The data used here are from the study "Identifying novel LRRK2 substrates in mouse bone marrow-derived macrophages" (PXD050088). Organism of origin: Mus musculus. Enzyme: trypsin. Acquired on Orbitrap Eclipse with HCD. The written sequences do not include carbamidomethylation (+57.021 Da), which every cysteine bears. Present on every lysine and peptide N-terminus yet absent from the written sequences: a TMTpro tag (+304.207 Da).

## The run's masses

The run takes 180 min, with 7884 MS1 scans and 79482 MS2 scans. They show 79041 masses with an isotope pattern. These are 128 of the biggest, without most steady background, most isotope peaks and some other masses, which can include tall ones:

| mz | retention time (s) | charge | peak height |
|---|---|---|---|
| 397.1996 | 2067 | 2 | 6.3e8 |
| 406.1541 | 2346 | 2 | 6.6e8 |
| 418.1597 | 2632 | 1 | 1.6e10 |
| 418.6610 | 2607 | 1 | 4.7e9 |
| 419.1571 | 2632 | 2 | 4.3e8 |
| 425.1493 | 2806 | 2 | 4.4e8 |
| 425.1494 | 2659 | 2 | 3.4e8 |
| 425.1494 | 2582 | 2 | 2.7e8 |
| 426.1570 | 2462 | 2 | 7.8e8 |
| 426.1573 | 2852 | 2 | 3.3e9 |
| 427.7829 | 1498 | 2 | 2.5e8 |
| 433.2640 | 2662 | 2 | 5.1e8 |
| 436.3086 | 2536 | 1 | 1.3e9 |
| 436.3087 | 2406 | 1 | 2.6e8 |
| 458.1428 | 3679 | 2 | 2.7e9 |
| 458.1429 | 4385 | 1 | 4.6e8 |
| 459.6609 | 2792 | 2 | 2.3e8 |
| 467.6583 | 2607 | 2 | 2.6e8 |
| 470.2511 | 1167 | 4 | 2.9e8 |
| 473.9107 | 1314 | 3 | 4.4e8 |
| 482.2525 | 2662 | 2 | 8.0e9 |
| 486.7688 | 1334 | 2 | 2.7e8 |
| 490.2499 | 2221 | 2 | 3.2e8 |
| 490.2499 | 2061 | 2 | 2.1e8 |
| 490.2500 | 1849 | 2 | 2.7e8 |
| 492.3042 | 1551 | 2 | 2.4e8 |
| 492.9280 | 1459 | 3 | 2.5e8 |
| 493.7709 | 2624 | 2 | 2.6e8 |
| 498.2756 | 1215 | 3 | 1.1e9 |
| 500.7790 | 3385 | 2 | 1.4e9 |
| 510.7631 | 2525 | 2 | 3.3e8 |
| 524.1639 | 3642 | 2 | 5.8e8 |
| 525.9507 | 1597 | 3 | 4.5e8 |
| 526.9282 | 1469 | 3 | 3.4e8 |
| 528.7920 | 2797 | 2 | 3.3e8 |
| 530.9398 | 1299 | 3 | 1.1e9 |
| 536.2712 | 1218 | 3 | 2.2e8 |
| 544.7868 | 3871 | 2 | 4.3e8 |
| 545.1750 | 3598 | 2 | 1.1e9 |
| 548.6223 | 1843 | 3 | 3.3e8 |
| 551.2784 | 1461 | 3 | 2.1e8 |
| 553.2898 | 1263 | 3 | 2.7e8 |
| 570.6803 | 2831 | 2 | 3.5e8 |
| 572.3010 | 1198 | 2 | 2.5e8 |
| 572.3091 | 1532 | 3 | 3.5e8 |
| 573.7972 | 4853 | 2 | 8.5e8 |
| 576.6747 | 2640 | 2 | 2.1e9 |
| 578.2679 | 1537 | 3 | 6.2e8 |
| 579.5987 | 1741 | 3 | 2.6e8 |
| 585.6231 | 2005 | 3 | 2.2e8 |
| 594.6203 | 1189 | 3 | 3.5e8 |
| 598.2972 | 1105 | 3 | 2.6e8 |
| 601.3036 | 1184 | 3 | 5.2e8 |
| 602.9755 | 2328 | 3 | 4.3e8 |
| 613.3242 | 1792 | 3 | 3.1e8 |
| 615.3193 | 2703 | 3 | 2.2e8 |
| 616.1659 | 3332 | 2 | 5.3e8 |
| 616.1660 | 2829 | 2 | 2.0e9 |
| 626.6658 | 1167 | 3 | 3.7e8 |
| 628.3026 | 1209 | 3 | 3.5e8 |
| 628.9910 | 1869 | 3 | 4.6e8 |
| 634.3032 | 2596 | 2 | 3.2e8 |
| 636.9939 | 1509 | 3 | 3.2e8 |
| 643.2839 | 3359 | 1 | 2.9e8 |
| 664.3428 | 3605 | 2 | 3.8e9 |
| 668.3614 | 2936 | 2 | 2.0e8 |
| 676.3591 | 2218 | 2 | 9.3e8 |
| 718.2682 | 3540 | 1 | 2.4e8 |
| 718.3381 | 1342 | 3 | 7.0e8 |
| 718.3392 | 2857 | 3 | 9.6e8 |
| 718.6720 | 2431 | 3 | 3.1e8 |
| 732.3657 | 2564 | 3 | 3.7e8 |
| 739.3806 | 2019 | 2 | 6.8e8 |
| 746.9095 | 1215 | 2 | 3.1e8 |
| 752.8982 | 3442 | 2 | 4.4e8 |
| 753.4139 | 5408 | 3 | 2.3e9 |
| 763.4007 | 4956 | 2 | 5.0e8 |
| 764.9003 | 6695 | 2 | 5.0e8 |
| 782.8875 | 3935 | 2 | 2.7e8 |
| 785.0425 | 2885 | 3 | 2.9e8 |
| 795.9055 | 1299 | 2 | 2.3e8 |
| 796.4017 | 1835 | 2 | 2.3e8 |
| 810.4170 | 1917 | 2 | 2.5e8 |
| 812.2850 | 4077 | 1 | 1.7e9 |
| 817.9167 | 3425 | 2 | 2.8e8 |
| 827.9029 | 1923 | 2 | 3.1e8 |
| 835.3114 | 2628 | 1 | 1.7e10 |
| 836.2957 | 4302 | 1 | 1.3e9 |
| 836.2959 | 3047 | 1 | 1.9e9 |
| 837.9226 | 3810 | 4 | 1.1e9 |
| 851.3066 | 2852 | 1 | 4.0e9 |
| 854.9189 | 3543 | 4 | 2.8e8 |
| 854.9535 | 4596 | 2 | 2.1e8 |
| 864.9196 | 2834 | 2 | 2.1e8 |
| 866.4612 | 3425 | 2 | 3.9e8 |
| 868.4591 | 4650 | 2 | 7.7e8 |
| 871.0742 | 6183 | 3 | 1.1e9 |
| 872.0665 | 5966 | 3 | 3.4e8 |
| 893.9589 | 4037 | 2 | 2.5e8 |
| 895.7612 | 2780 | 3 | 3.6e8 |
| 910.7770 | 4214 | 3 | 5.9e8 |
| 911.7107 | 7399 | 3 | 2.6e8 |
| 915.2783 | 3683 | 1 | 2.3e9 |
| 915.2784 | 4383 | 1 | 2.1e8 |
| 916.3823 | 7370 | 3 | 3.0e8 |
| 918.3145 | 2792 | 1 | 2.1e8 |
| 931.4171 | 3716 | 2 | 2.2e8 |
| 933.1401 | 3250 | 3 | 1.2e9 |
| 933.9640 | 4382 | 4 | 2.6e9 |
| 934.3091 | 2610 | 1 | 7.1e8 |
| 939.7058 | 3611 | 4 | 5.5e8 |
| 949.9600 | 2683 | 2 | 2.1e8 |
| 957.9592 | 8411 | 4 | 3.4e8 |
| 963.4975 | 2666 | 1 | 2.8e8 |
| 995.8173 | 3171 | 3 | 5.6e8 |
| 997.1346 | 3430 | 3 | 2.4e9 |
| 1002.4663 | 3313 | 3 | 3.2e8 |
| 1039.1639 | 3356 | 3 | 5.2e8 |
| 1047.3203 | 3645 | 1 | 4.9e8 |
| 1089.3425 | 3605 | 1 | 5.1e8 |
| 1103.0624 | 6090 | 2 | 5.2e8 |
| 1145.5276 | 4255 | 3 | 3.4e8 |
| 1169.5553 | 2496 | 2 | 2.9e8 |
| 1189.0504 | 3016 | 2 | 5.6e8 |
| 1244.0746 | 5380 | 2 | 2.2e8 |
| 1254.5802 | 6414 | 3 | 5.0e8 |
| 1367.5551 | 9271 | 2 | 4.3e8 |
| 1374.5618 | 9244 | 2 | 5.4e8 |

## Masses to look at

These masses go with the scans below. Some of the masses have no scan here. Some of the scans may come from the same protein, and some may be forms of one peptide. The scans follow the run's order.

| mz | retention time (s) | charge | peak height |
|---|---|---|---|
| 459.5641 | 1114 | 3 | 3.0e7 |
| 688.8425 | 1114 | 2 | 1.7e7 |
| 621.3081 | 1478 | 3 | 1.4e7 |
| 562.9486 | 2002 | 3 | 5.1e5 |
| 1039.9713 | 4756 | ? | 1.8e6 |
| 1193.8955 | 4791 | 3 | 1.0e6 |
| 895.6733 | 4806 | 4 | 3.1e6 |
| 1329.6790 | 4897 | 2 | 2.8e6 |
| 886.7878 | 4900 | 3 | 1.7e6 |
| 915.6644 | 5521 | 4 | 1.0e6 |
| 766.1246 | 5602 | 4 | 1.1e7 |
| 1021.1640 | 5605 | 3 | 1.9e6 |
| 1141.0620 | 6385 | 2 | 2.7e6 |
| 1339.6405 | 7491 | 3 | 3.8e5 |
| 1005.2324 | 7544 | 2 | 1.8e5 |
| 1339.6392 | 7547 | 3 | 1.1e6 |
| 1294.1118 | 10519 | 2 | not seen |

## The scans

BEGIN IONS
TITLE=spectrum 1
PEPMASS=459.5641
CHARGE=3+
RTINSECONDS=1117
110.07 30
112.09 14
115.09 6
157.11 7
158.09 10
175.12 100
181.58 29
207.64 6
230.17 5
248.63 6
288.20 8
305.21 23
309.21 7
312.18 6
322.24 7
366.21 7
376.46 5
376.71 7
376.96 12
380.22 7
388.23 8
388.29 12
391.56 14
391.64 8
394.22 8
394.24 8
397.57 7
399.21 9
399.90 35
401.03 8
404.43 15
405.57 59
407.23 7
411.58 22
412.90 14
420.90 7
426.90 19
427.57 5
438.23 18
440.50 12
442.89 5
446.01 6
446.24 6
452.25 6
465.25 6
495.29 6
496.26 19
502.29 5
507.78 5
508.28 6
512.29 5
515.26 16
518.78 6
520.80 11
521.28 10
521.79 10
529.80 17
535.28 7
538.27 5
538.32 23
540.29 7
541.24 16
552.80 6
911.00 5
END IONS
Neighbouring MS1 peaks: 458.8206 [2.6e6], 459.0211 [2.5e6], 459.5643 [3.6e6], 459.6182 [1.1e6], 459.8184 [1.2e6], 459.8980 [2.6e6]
Matches:
1. RRM(+15.99)S(+79.97)VGDR, probability 0.99
Source protein: Tensin-1 (Tns1, E9Q0S6)
Peak labels:
* 175.12 = y(1)
* 305.21 = intact tag
* 426.90 = parent-H3PO4+++
* 438.23 = parent-CH4SO+++
* 515.26 = y(5)-H3PO4
* 112.09 = imm R-NH3
* 158.09 = y(1)-NH3
* 157.11 = y(1)-H2O
* 309.21 = b(2)++
* 495.29 = b(6)-H3PO4++
* 446.24 = y(4)
* 552.80 = b(7)-H3PO4++

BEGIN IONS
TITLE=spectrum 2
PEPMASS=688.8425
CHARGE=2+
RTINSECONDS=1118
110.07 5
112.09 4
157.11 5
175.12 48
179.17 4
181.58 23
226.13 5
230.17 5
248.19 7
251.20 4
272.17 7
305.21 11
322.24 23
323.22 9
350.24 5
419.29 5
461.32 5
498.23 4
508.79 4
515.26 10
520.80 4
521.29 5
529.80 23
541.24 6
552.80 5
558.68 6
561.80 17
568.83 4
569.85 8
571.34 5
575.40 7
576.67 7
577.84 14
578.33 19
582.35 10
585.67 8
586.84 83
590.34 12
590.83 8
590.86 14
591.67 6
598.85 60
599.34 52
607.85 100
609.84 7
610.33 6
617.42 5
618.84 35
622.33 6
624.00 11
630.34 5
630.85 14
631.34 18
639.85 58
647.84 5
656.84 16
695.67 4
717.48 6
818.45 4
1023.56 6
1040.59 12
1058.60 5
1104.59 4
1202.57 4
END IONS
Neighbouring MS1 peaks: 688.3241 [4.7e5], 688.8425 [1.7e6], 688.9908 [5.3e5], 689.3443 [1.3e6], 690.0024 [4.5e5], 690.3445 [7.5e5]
Matches:
1. RRM(+15.99)S(+79.97)VGDR, probability 0.98
Source protein: Tensin-1 (Tns1, E9Q0S6)
Peak labels:
* 639.85 = parent-H3PO4++
* 175.12 = y(1)
* 656.84 = parent-CH4SO++
* 305.21 = intact tag
* 515.26 = y(5)-H3PO4
* 552.80 = b(7)-H3PO4++
* 461.32 = b(1)
* 617.42 = b(2)
* 157.11 = y(1)-H2O
* 1202.57 = b(7)
* 112.09 = imm R-NH3
* 1104.59 = b(7)-H3PO4

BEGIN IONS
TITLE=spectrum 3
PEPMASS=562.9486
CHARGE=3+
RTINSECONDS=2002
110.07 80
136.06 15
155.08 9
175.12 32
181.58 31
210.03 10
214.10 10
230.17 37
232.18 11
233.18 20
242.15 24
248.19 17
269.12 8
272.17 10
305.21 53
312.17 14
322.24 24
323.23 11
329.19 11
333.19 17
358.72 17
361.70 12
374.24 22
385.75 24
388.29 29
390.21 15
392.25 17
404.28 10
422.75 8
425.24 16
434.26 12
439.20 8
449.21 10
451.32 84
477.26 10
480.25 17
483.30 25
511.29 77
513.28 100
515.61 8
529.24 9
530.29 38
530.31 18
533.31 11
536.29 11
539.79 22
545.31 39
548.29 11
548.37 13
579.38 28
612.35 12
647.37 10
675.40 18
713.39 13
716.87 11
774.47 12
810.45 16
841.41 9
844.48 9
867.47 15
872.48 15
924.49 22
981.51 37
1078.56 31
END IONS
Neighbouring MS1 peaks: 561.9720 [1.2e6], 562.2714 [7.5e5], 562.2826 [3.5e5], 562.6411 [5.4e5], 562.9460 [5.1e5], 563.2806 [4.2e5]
Matches:
1. S(+79.97)HPGGGPTVPSPGR, probability 0.99
Source protein: Tensin-1 (Tns1, E9Q0S6)
Peak labels:
* 513.28 = y(5)
* 110.07 = imm H
* 511.29 = b(2)-H3PO4
* 305.21 = intact tag
* 530.29 = parent-H3PO4+++
* 981.51 = y(11)
* 175.12 = y(1)
* 1078.56 = y(12)
* 924.49 = y(10)
* 539.79 = y(12)++
* 333.19 = b(4)-H3PO4++
* 810.45 = y(8)
* 390.21 = b(6)-H3PO4++
* 867.47 = y(9)
* 312.17 = y(3)-NH3
* 713.39 = y(7)
* 612.35 = y(6)
* 361.70 = b(5)-H3PO4++
* 329.19 = y(3)
* 155.08 = PG internal
* 529.24 = b(8)-H2O++
* 269.12 = PGGG internal
* 439.20 = b(6)++

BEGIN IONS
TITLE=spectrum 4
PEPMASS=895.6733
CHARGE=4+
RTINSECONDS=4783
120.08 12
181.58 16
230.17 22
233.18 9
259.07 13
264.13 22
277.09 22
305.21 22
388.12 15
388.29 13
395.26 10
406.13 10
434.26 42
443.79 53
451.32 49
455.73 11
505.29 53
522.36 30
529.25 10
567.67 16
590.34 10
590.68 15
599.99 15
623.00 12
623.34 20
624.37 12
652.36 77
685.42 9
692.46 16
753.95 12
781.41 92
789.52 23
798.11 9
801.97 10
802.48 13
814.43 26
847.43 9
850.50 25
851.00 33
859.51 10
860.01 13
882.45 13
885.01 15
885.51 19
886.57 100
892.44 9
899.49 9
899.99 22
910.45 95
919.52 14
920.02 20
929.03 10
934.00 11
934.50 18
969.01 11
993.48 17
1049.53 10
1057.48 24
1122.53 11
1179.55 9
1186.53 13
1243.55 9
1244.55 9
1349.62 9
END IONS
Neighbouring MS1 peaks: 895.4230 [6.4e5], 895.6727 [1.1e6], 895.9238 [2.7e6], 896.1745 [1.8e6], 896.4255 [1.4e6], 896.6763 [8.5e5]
Matches:
1. EAFEEM(+15.99)EGTSPSS(+79.97)PPHSVARS(+79.97)PPGLAK, probability 0.70
2. EAFEEM(+15.99)EGTSPSS(+79.97)PPHS(+79.97)VARSPPGLAK, probability 0.20
3. EAFEEM(+15.99)EGTS(+79.97)PSSPPHSVARS(+79.97)PPGLAK, probability 0.05
Source protein: Tensin-1 (Tns1, E9Q0S6)
Peak labels, assuming the first:
* 886.57 = y(6)
* 910.45 = b(5)
* 781.41 = b(4)
* 652.36 = b(3)
* 505.29 = b(2)
* 443.79 = y(6)++
* 451.32 = y(1)
* 434.26 = b(1)
* 851.00 = y(14)-H3PO4++ M+1
* 522.36 = y(2)
* 850.50 = y(14)-H3PO4++
* 1057.48 = b(6)
* 789.52 = y(5)
* 305.21 = intact tag
* 277.09 = EM(+15.99) internal
* 934.50 = y(15)-H3PO4++ M+1
* 993.48 = b(6)-CH4SO
* 692.46 = y(4)
* 388.12 = EEM(+15.99)-H2O internal
* 599.99 = y(14)+++
* 259.07 = EM(+15.99)-H2O internal
* 1186.53 = b(7)
* 802.48 = y(13)-H3PO4++ M+1
* 882.45 = a(5)
* 624.37 = a(3)
* 120.08 = imm F
* 1122.53 = b(7)-CH4SO
* 934.00 = y(15)-H3PO4++
* 406.13 = EEM(+15.99) internal
* 395.26 = y(5)++
* 801.97 = y(13)-H3PO4++
* 899.49 = y(14)++
* 892.44 = b(5)-H2O
* 1179.55 = b(8)-CH4SO
* 1244.55 = b(8) M+1
* 1243.55 = b(8)

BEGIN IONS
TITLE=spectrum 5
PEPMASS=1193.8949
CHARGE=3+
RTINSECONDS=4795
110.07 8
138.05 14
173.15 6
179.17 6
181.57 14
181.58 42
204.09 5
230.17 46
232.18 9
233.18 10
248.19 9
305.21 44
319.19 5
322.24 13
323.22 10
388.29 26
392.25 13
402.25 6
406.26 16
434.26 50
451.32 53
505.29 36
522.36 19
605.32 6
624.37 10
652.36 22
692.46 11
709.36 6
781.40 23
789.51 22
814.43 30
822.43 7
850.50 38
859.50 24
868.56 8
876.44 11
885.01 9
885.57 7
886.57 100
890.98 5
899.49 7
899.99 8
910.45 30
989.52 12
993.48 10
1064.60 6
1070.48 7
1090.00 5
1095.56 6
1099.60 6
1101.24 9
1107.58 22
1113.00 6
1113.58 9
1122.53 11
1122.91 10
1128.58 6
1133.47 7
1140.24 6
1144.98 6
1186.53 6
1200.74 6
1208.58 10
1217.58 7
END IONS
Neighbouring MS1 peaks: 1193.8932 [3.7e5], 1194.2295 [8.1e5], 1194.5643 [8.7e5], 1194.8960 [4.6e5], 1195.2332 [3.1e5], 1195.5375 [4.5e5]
Matches:
1. EAFEEM(+15.99)EGTSPSS(+79.97)PPHSVARS(+79.97)PPGLAK, probability 0.30
2. EAFEEM(+15.99)EGTSPSS(+79.97)PPHS(+79.97)VARSPPGLAK, probability 0.20
3. EAFEEM(+15.99)EGTS(+79.97)PSSPPHSVARS(+79.97)PPGLAK, probability 0.10
4. EAFEEM(+15.99)EGTS(+79.97)PSSPPHS(+79.97)VARSPPGLAK, probability 0.05
Source protein: Tensin-1 (Tns1, E9Q0S6), if the peptide is right
Peak labels, assuming the first:
* 886.57 = y(6)
* 451.32 = y(1)
* 434.26 = b(1)
* 305.21 = intact tag
* 850.50 = y(14)-H3PO4++
* 505.29 = b(2)
* 910.45 = b(5)
* 781.40 = b(4)
* 789.51 = y(5)
* 652.36 = b(3)
* 522.36 = y(2)
* 406.26 = a(1)
* 692.46 = y(4)
* 1122.53 = b(7)-CH4SO
* 993.48 = b(6)-CH4SO
* 624.37 = a(3)
* 899.99 = y(14)++ M+1
* 110.07 = imm H
* 899.49 = y(14)++
* 1186.53 = b(7)
* 890.98 = y(14)-NH3++

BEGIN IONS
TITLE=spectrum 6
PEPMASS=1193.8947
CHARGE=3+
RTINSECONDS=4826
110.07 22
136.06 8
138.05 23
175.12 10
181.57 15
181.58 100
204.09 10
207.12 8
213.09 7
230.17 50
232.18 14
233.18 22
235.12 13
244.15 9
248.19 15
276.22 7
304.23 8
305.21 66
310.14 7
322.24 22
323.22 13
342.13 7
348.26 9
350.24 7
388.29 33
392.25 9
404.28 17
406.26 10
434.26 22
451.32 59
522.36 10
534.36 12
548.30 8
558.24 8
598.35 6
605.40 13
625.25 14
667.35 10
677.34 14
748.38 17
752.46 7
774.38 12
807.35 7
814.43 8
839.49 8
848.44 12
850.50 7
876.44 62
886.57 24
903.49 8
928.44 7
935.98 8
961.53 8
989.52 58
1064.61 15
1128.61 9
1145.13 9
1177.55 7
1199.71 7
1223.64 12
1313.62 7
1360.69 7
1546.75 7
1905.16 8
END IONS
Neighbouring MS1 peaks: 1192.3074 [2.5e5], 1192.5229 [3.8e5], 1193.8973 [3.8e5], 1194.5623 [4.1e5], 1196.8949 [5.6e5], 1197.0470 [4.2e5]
Matches:
1. EAFEEM(+15.99)EGTSPSS(+79.97)PPHSVARS(+79.97)PPGLAK, probability 0.15
2. EAFEEM(+15.99)EGTS(+79.97)PSSPPHSVARS(+79.97)PPGLAK, probability 0.10
3. EAFEEM(+15.99)EGTSPSS(+79.97)PPHS(+79.97)VARSPPGLAK, probability 0.05
Source protein: Tensin-1 (Tns1, E9Q0S6), if the peptide is right
Peak labels, assuming the first:
* 305.21 = intact tag
* 451.32 = y(1)
* 886.57 = y(6)
* 434.26 = b(1)
* 110.07 = imm H
* 406.26 = a(1)
* 522.36 = y(2)
* 850.50 = y(14)-H3PO4++

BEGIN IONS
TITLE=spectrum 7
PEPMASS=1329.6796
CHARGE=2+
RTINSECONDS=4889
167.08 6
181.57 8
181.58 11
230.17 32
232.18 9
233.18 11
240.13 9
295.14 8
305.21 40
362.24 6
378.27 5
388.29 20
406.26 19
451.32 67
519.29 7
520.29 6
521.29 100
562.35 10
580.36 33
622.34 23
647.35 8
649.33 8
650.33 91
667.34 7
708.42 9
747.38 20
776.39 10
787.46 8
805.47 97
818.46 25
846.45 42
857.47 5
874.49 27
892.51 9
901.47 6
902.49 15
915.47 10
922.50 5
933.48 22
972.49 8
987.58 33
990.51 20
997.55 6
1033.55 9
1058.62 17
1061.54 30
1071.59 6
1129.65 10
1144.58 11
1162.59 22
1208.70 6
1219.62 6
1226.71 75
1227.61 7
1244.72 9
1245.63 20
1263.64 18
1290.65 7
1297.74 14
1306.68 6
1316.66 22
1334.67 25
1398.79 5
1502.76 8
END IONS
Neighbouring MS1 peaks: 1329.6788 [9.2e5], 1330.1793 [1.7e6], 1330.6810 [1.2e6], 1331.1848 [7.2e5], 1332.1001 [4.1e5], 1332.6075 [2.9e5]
Matches:
1. TDEPVSGATTAPAALS(+79.97)PQEK, probability 0.99
Source protein: Tensin-1 (Tns1, E9Q0S6)
Peak labels:
* 521.29 = b(2)
* 805.47 = y(4)
* 650.33 = b(3)
* 1226.71 = y(9)-H3PO4
* 451.32 = y(1)
* 846.45 = b(5)
* 305.21 = intact tag
* 987.58 = y(6)-H3PO4
* 580.36 = y(2)
* 1061.54 = b(8)
* 874.49 = y(5)-H3PO4
* 1334.67 = b(11)
* 818.46 = a(5)
* 622.34 = a(3)
* 1162.59 = b(9)
* 933.48 = b(6)
* 1316.66 = b(11)-H2O
* 990.51 = b(7)
* 1245.63 = b(10)-H2O
* 747.38 = b(4)
* 406.26 = b(1)
* 1263.64 = b(10)
* 1058.62 = y(7)-H3PO4
* 1297.74 = y(10)-H3PO4
* 1144.58 = b(9)-H2O
* 915.47 = b(6)-H2O
* 562.35 = y(2)-H2O
* 1129.65 = y(8)-H3PO4
* 708.42 = y(3)
* 240.13 = APA internal
* 1033.55 = a(8)
* 1502.76 = b(13)
* 787.46 = y(4)-H2O
* 972.49 = b(7)-H2O
* 1306.68 = y(9)-H2O
* 378.27 = a(1)
* 1398.79 = y(11)-H3PO4

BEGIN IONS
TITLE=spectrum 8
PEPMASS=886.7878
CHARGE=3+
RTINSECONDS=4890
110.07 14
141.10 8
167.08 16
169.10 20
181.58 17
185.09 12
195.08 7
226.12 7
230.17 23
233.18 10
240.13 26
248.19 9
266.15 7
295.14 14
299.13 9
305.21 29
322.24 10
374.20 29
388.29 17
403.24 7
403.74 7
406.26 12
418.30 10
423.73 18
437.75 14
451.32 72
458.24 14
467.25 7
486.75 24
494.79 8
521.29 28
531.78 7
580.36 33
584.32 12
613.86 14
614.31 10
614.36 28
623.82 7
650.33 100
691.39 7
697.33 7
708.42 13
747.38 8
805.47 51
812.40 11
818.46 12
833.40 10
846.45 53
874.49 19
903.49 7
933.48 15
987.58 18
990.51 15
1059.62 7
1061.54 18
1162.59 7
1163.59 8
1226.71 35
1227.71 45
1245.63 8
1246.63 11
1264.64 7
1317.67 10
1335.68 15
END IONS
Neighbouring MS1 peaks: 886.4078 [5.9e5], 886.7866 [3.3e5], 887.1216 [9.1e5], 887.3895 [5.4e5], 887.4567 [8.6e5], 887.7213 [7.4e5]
Same neutral mass as scan 7, at another charge and at about the same time. The peaks in common include that scan's b(6), b(7), b(8), b(9), y(1), y(2), y(3) and y(4).
Matches:
1. TDEPVSGATTAPAALS(+79.97)PQEK, probability 0.99
Source protein: Tensin-1 (Tns1, E9Q0S6)
Peak labels:
* 650.33 = b(3)
* 451.32 = y(1)
* 846.45 = b(5)
* 805.47 = y(4)
* 1227.71 = y(9)-H3PO4 M+1
* 1226.71 = y(9)-H3PO4
* 580.36 = y(2)
* 305.21 = intact tag
* 521.29 = b(2)
* 240.13 = APA internal
* 169.10 = AP internal
* 874.49 = y(5)-H3PO4
* 1061.54 = b(8)
* 987.58 = y(6)-H3PO4
* 990.51 = b(7)
* 933.48 = b(6)
* 613.86 = y(9)-H3PO4++
* 437.75 = y(5)-H3PO4++
* 708.42 = y(3)
* 818.46 = a(5)
* 406.26 = b(1)
* 1246.63 = b(10)-H2O M+1
* 614.31 = y(8)++
* 141.10 = AP-CO internal
* 1245.63 = b(10)-H2O
* 747.38 = b(4)
* 1163.59 = b(9) M+1
* 403.74 = y(4)++ M+1
* 691.39 = y(3)-NH3
* 403.24 = y(4)++
* 226.12 = PQ internal
* 1162.59 = b(9)

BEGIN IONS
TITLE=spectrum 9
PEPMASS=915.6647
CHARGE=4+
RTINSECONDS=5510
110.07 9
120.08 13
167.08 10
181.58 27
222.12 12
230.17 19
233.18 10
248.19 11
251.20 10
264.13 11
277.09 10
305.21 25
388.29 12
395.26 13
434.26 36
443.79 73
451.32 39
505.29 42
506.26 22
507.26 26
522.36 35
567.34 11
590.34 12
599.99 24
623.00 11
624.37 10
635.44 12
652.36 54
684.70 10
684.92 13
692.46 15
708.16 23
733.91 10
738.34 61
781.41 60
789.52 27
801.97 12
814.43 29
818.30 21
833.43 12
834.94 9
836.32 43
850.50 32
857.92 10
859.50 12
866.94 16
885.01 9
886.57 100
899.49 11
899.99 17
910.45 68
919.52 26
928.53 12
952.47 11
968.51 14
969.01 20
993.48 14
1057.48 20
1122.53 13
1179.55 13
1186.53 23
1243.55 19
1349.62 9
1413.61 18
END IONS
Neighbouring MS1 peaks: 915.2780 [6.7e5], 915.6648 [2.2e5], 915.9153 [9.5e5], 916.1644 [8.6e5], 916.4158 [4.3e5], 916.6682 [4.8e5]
Matches:
1. EAFEEM(+15.99)EGTS(+79.97)PSS(+79.97)PPHSVARS(+79.97)PPGLAK, probability 0.55
2. EAFEEM(+15.99)EGTS(+79.97)PSS(+79.97)PPHS(+79.97)VARSPPGLAK, probability 0.10
3. EAFEEM(+15.99)EGTSPS(+79.97)S(+79.97)PPHSVARS(+79.97)PPGLAK, probability 0.10
4. EAFEEM(+15.99)EGTS(+79.97)PS(+79.97)SPPHSVARS(+79.97)PPGLAK, probability 0.10
Source protein: Tensin-1 (Tns1, E9Q0S6)
Peak labels, assuming the first:
* 886.57 = y(6)
* 443.79 = y(6)++
* 910.45 = b(5)
* 781.41 = b(4)
* 652.36 = b(3)
* 505.29 = b(2)
* 451.32 = y(1)
* 434.26 = b(1)
* 522.36 = y(2)
* 850.50 = y(14)-H3PO4++
* 789.52 = y(5)
* 305.21 = intact tag
* 599.99 = y(14)+++
* 1186.53 = b(7)
* 1057.48 = b(6)
* 1243.55 = b(8)
* 1413.61 = b(10)-H3PO4
* 899.99 = y(14)++ M+1
* 692.46 = y(4)
* 993.48 = b(6)-CH4SO
* 1122.53 = b(7)-CH4SO
* 1179.55 = b(8)-CH4SO
* 395.26 = y(5)++
* 120.08 = imm F
* 684.92 = y(11)-H3PO4++
* 635.44 = y(3)
* 801.97 = y(13)-H3PO4++
* 899.49 = y(14)++
* 624.37 = a(3)
* 733.91 = y(11)++
* 277.09 = EM(+15.99) internal
* 110.07 = imm H

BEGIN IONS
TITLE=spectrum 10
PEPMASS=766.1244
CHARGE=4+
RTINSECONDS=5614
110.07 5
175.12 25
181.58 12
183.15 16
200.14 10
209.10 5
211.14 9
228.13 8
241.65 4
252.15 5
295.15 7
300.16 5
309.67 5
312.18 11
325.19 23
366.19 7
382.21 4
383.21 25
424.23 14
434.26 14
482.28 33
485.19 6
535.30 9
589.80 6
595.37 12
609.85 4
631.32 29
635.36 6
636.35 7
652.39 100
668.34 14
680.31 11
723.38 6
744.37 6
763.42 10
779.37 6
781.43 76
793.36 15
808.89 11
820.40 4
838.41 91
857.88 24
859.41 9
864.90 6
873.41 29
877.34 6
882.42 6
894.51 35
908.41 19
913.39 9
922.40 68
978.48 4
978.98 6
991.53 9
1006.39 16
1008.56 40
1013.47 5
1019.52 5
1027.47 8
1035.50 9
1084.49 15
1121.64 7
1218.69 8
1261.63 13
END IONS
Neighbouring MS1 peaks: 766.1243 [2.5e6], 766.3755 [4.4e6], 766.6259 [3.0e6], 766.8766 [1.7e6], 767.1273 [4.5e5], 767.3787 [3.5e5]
Matches:
1. ETTSDPSRT(+79.97)PEEEPLNLEGLVAHR, probability 0.95
Source protein: Tensin-1 (Tns1, E9Q0S6)
Peak labels:
* 652.39 = y(6)
* 838.41 = b(5)
* 781.43 = y(7)
* 922.40 = b(13)++
* 1008.56 = y(9)
* 894.51 = y(8)
* 482.28 = y(4)
* 631.32 = b(9)-H3PO4++
* 873.41 = b(13)-H3PO4++
* 175.12 = y(1)
* 383.21 = y(3)
* 857.88 = b(12)++
* 325.19 = PLN internal
* 183.15 = PL-CO internal
* 1084.49 = b(16)++
* 793.36 = b(11)++
* 434.26 = b(1)
* 1261.63 = b(9)-H3PO4
* 595.37 = y(5)
* 680.31 = b(9)++
* 808.89 = b(12)-H3PO4++
* 312.18 = y(2)
* 200.14 = LN-CO internal
* 763.42 = y(7)-H2O
* 991.53 = y(9)-NH3
* 913.39 = b(13)-H2O++
* 535.30 = b(2)
* 211.14 = PL internal
* 1035.50 = b(16)-H3PO4++
* 228.13 = LN internal
* 1218.69 = y(11)
* 1027.47 = b(15)++
* 1121.64 = y(10)
* 366.19 = y(3)-NH3
* 295.15 = y(2)-NH3
* 636.35 = b(3)
* 589.80 = b(8)++
* 485.19 = PEEE internal
* 744.37 = b(11)-H3PO4++
* 723.38 = b(4)
* 978.98 = b(15)-H3PO4++ M+1
* 635.36 = y(6)-NH3
* 110.07 = imm H
* 300.16 = LEG internal
* 209.10 = AH internal
* 820.40 = b(5)-H2O
* 382.21 = y(7)-H2O++
* 978.48 = b(15)-H3PO4++
* 609.85 = y(11)++
* 241.65 = y(4)++

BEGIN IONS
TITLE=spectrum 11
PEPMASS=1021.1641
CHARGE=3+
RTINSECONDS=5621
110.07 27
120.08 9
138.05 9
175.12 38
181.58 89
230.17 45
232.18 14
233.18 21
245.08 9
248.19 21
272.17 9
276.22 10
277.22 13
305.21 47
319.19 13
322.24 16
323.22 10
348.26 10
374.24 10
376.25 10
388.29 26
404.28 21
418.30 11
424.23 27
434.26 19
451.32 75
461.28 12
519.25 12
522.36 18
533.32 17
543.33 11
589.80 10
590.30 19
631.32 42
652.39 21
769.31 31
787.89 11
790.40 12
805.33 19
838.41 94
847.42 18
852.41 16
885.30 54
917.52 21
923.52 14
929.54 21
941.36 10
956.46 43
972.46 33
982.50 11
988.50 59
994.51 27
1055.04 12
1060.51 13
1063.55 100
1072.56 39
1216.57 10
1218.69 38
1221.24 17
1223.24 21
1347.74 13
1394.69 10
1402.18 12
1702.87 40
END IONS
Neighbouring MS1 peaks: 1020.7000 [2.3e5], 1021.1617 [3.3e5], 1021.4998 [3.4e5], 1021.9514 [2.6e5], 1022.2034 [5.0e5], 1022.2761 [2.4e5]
Same neutral mass as scan 10, at another charge and at about the same time. The peaks in common include that scan's b(1), b(5), b(8)++, y(1), y(6) and y(11).
Matches:
1. ETTSDPSRT(+79.97)PEEEPLNLEGLVAHR, probability 0.90
Source protein: Tensin-1 (Tns1, E9Q0S6)
Peak labels:
* 1063.55 = y(19)-H3PO4++
* 838.41 = b(5)
* 988.50 = parent-H3PO4+++
* 305.21 = intact tag
* 631.32 = b(9)-H3PO4++
* 1702.87 = y(15)
* 1218.69 = y(11)
* 175.12 = y(1)
* 110.07 = imm H
* 652.39 = y(6)
* 434.26 = b(1)
* 1347.74 = y(12)
* 589.80 = b(8)++

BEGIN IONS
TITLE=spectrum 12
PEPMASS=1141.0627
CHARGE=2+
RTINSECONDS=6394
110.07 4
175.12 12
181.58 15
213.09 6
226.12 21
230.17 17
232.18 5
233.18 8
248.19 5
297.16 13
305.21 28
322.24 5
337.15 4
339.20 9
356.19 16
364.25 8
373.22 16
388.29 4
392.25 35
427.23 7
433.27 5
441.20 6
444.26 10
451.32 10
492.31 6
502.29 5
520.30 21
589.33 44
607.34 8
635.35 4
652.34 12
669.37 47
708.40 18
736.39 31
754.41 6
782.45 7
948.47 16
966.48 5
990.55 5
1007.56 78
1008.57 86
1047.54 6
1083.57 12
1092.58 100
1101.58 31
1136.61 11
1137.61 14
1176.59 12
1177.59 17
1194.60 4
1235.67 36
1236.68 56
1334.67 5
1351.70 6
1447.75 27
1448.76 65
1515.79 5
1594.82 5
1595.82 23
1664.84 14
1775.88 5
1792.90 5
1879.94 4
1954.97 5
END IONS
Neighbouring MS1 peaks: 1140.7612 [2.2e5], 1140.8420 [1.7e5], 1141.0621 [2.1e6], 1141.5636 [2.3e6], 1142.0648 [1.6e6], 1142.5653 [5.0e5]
Matches:
1. SQS(+79.97)FPDVEPQLPQAPTR, probability 0.99
Source protein: Tensin-1 (Tns1, E9Q0S6)
Peak labels:
* 1008.57 = y(9) M+1
* 1007.56 = y(9)
* 669.37 = y(6)
* 589.33 = b(3)-H3PO4
* 1235.67 = y(11)
* 392.25 = b(1)
* 736.39 = b(4)-H3PO4
* 305.21 = intact tag
* 1447.75 = y(13)
* 520.30 = b(2)
* 226.12 = PQ internal
* 1177.59 = b(8)-H3PO4 M+1
* 373.22 = y(3)
* 948.47 = b(6)-H3PO4
* 356.19 = y(3)-NH3
* 1137.61 = y(10) M+1
* 297.16 = PQA internal
* 175.12 = y(1)
* 1176.59 = b(8)-H3PO4
* 652.34 = y(6)-NH3
* 1136.61 = y(10)
* 444.26 = y(4)
* 339.20 = PQL internal
* 364.25 = a(1)
* 782.45 = y(7)
* 427.23 = y(4)-NH3
* 213.09 = PD internal
* 492.31 = a(2)
* 1047.54 = b(7)-H3PO4
* 441.20 = PDVE internal
* 1594.82 = y(14)
* 502.29 = b(2)-H2O
* 990.55 = y(9)-NH3
* 635.35 = PQLPQA internal

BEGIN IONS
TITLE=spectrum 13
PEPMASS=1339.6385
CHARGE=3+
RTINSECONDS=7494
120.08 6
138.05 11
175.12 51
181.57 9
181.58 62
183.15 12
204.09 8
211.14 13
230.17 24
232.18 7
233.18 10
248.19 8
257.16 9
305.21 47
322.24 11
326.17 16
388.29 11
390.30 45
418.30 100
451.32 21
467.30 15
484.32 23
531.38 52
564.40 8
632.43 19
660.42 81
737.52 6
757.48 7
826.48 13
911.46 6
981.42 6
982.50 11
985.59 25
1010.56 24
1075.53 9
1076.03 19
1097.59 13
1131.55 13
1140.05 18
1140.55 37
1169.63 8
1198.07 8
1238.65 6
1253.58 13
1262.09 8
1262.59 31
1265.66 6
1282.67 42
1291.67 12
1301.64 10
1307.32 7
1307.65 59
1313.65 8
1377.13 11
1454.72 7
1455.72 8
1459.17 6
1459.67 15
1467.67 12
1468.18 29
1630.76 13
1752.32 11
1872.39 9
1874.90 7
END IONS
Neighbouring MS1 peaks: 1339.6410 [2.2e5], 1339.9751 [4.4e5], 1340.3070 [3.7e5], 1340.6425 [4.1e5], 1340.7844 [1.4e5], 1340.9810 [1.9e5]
Matches:
1. LLEPLDLS(+79.97)GGDEDEGEAAGGPRGDNASPSPSGTPLVR, probability 0.99
Source protein: Superkiller complex protein 2 (Skic2, Q6NZR5)
Peak labels:
* 418.30 = b(1)
* 660.42 = b(3)
* 531.38 = b(2)
* 175.12 = y(1)
* 305.21 = intact tag
* 390.30 = a(1)
* 1282.67 = y(13)
* 1140.55 = y(24)++ M+1
* 1468.18 = y(31)-H3PO4++ M+1
* 985.59 = b(6)
* 1010.56 = y(10)
* 484.32 = y(4)
* 1076.03 = y(23)++ M+1
* 632.43 = a(3)
* 1140.05 = y(24)++
* 326.17 = PLD internal
* 467.30 = y(4)-NH3
* 211.14 = PL internal
* 1253.58 = y(26)-NH3++
* 1097.59 = y(11)
* 1131.55 = y(24)-NH3++
* 826.48 = y(8)
* 1467.67 = y(31)-H3PO4++
* 183.15 = PL-CO internal
* 982.50 = y(21)++
* 257.16 = y(2)-NH3
* 1075.53 = y(23)++
* 1262.09 = y(26)++
* 1455.72 = y(15) M+1
* 1454.72 = y(15)
* 757.48 = b(4)
* 911.46 = y(19)++

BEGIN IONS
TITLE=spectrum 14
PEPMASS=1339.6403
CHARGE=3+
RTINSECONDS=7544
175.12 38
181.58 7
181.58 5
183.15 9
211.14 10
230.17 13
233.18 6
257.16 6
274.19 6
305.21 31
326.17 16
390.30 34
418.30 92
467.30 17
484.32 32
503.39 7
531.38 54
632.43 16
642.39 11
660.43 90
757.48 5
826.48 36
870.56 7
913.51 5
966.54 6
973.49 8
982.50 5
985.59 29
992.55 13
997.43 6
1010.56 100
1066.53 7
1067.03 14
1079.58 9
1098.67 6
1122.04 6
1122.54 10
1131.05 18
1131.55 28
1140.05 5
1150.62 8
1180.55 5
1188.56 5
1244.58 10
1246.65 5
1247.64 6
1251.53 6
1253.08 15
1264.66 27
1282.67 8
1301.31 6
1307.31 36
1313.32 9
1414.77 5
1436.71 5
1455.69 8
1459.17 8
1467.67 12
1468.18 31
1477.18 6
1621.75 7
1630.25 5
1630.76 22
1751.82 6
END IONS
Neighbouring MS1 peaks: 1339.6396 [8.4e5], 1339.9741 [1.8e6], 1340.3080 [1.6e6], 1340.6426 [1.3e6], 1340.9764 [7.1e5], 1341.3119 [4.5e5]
The same precursor as scan 13. A modification may sit on another residue here, which would move the fragments between the two sites. The peaks in common include scan 13's b(2), b(3), b(4), b(6), y(1), y(4), y(8) and y(10).
Matches:
1. LLEPLDLSGGDEDEGEAAGGPRGDNAS(+79.97)PSPSGTPLVR, probability 0.98
Source protein: Superkiller complex protein 2 (Skic2, Q6NZR5)
Peak labels:
* 1010.56 = y(10)
* 418.30 = b(1)
* 660.43 = b(3)
* 531.38 = b(2)
* 175.12 = y(1)
* 826.48 = y(8)
* 390.30 = a(1)
* 484.32 = y(4)
* 305.21 = intact tag
* 1468.18 = y(31)-H3PO4++ M+1
* 985.59 = b(6)
* 1131.55 = y(24)-H3PO4++ M+1
* 1264.66 = y(13)-H3PO4
* 1131.05 = y(24)-H3PO4++
* 467.30 = y(4)-NH3
* 632.43 = a(3)
* 326.17 = PLD internal
* 1253.08 = y(26)-H3PO4++
* 1067.03 = y(23)-H3PO4++ M+1
* 992.55 = y(10)-H2O
* 1467.67 = y(31)-H3PO4++
* 642.39 = y(6)
* 211.14 = PL internal
* 183.15 = PL-CO internal
* 1079.58 = y(11)-H3PO4
* 973.49 = y(21)-H3PO4++
* 1150.62 = y(12)-H3PO4
* 1066.53 = y(23)-H3PO4++
* 870.56 = b(5)
* 503.39 = a(2)
* 274.19 = y(2)
* 257.16 = y(2)-NH3
* 1098.67 = b(7)
* 1436.71 = y(15)-H3PO4
* 757.48 = b(4)
* 1188.56 = y(25)-H3PO4++
* 1630.25 = y(34)-H3PO4++
* 913.51 = y(9)
* 1414.77 = b(11)

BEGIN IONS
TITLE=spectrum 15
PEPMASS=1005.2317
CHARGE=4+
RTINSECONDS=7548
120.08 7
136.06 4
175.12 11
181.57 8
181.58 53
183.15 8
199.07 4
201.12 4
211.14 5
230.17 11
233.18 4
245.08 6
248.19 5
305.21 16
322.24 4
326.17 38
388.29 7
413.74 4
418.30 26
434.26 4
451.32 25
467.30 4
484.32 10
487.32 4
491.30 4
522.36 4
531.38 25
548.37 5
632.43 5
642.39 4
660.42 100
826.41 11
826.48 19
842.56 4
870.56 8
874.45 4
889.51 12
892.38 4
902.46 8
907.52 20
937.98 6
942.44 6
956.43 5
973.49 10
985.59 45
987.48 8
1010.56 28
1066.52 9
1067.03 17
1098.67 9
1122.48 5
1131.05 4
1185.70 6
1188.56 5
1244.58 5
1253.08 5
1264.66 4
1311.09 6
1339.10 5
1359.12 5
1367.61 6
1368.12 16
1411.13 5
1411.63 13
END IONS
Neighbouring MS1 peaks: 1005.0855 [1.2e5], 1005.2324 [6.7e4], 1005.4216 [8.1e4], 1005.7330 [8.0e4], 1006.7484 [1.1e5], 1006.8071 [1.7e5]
Matches:
1. LLEPLDLSGGDEDEGEAAGGPRGDNAS(+79.97)PSPSGTPLVR as its M+1 isotope, probability 0.95
Source protein: Superkiller complex protein 2 (Skic2, Q6NZR5)
Peak labels:
* 660.42 = b(3)
* 985.59 = b(6)
* 326.17 = PLD internal
* 1010.56 = y(10)
* 418.30 = b(1)
* 531.38 = b(2)
* 826.48 = y(8)
* 1067.03 = y(23)-H3PO4++ M+1
* 1368.12 = y(29)-H3PO4++ M+1
* 305.21 = intact tag
* 1411.63 = y(30)-H3PO4++ M+1
* 175.12 = y(1)
* 973.49 = y(21)-H3PO4++
* 484.32 = y(4)
* 1066.52 = y(23)-H3PO4++
* 1098.67 = b(7)
* 870.56 = b(5)
* 183.15 = PL-CO internal
* 902.46 = y(19)-H3PO4++
* 245.08 = DE internal
* 1185.70 = b(8)
* 937.98 = y(20)-H3PO4++
* 942.44 = y(19)-H2O++
* 1367.61 = y(29)-H3PO4++
* 632.43 = a(3)
* 1339.10 = y(28)-H3PO4++
* 1411.13 = y(30)-H3PO4++
* 1188.56 = y(25)-H3PO4++
* 211.14 = PL internal
* 1253.08 = y(26)-H3PO4++
* 201.12 = LS internal
* 413.74 = y(8)++
* 1264.66 = y(13)-H3PO4
* 467.30 = y(4)-NH3
* 1131.05 = y(24)-H3PO4++
* 642.39 = y(6)
* 842.56 = a(5)

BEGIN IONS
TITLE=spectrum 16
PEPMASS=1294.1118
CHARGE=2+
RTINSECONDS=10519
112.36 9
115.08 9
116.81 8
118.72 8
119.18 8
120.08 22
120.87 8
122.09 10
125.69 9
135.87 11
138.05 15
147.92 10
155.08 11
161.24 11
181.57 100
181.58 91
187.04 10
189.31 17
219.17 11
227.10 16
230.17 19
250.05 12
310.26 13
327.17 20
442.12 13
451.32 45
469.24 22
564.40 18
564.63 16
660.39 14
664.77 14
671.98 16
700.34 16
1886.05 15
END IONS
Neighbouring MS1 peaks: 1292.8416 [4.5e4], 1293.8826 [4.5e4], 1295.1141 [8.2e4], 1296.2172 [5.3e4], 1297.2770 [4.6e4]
Matches: unidentified

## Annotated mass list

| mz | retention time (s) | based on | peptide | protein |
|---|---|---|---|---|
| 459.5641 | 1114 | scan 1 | RRM(+15.99)S(+79.97)VGDR | Tns1 |
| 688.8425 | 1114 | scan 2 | RRM(+15.99)S(+79.97)VGDR | Tns1 |
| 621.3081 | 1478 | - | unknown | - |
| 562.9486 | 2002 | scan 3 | S(+79.97)HPGGGPTVPSPGR | Tns1 |
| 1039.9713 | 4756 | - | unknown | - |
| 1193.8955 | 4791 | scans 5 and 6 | EAFEEM(+15.99)EGTSPSS(+79.97)PPHSVARS(+79.97)PPGLAK (only a guess) | Tns1, if the peptide is right |
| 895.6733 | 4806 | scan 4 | EAFEEM(+15.99)EGTSPSS(+79.97)PPHSVARS(+79.97)PPGLAK (site uncertain) | Tns1 |
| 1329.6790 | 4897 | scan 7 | TDEPVSGATTAPAALS(+79.97)PQEK | Tns1 |
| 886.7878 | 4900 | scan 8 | TDEPVSGATTAPAALS(+79.97)PQEK | Tns1 |
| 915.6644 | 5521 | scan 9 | EAFEEM(+15.99)EGTS(+79.97)PSS(+79.97)PPHSVARS(+79.97)PPGLAK (site uncertain) | Tns1 |
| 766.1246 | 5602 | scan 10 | ETTSDPSRT(+79.97)PEEEPLNLEGLVAHR | Tns1 |
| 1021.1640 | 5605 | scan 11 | ETTSDPSRT(+79.97)PEEEPLNLEGLVAHR | Tns1 |
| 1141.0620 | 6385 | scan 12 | SQS(+79.97)FPDVEPQLPQAPTR | Tns1 |
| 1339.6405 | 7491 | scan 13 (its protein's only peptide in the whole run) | LLEPLDLS(+79.97)GGDEDEGEAAGGPRGDNASPSPSGTPLVR | Skic2 (rests on one peptide) |
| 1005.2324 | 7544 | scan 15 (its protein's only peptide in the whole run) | LLEPLDLSGGDEDEGEAAGGPRGDNAS(+79.97)PSPSGTPLVR as its M+1 isotope | Skic2 (rests on one peptide) |
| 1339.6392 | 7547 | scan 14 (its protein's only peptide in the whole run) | LLEPLDLSGGDEDEGEAAGGPRGDNAS(+79.97)PSPSGTPLVR | Skic2 (rests on one peptide) |
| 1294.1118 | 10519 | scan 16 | unknown | - |

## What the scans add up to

- Scans 1, 2, 3, 4, 7, 8, 9, 10, 11 and 12: 6 peptides of Tensin-1 (Tns1, E9Q0S6). These scans cover residues 589-608, 636-649, 790-806, 1007-1030, 1106-1132 and 1544-1551 of its 1888 residues. Scans 5 and 6 may belong here too.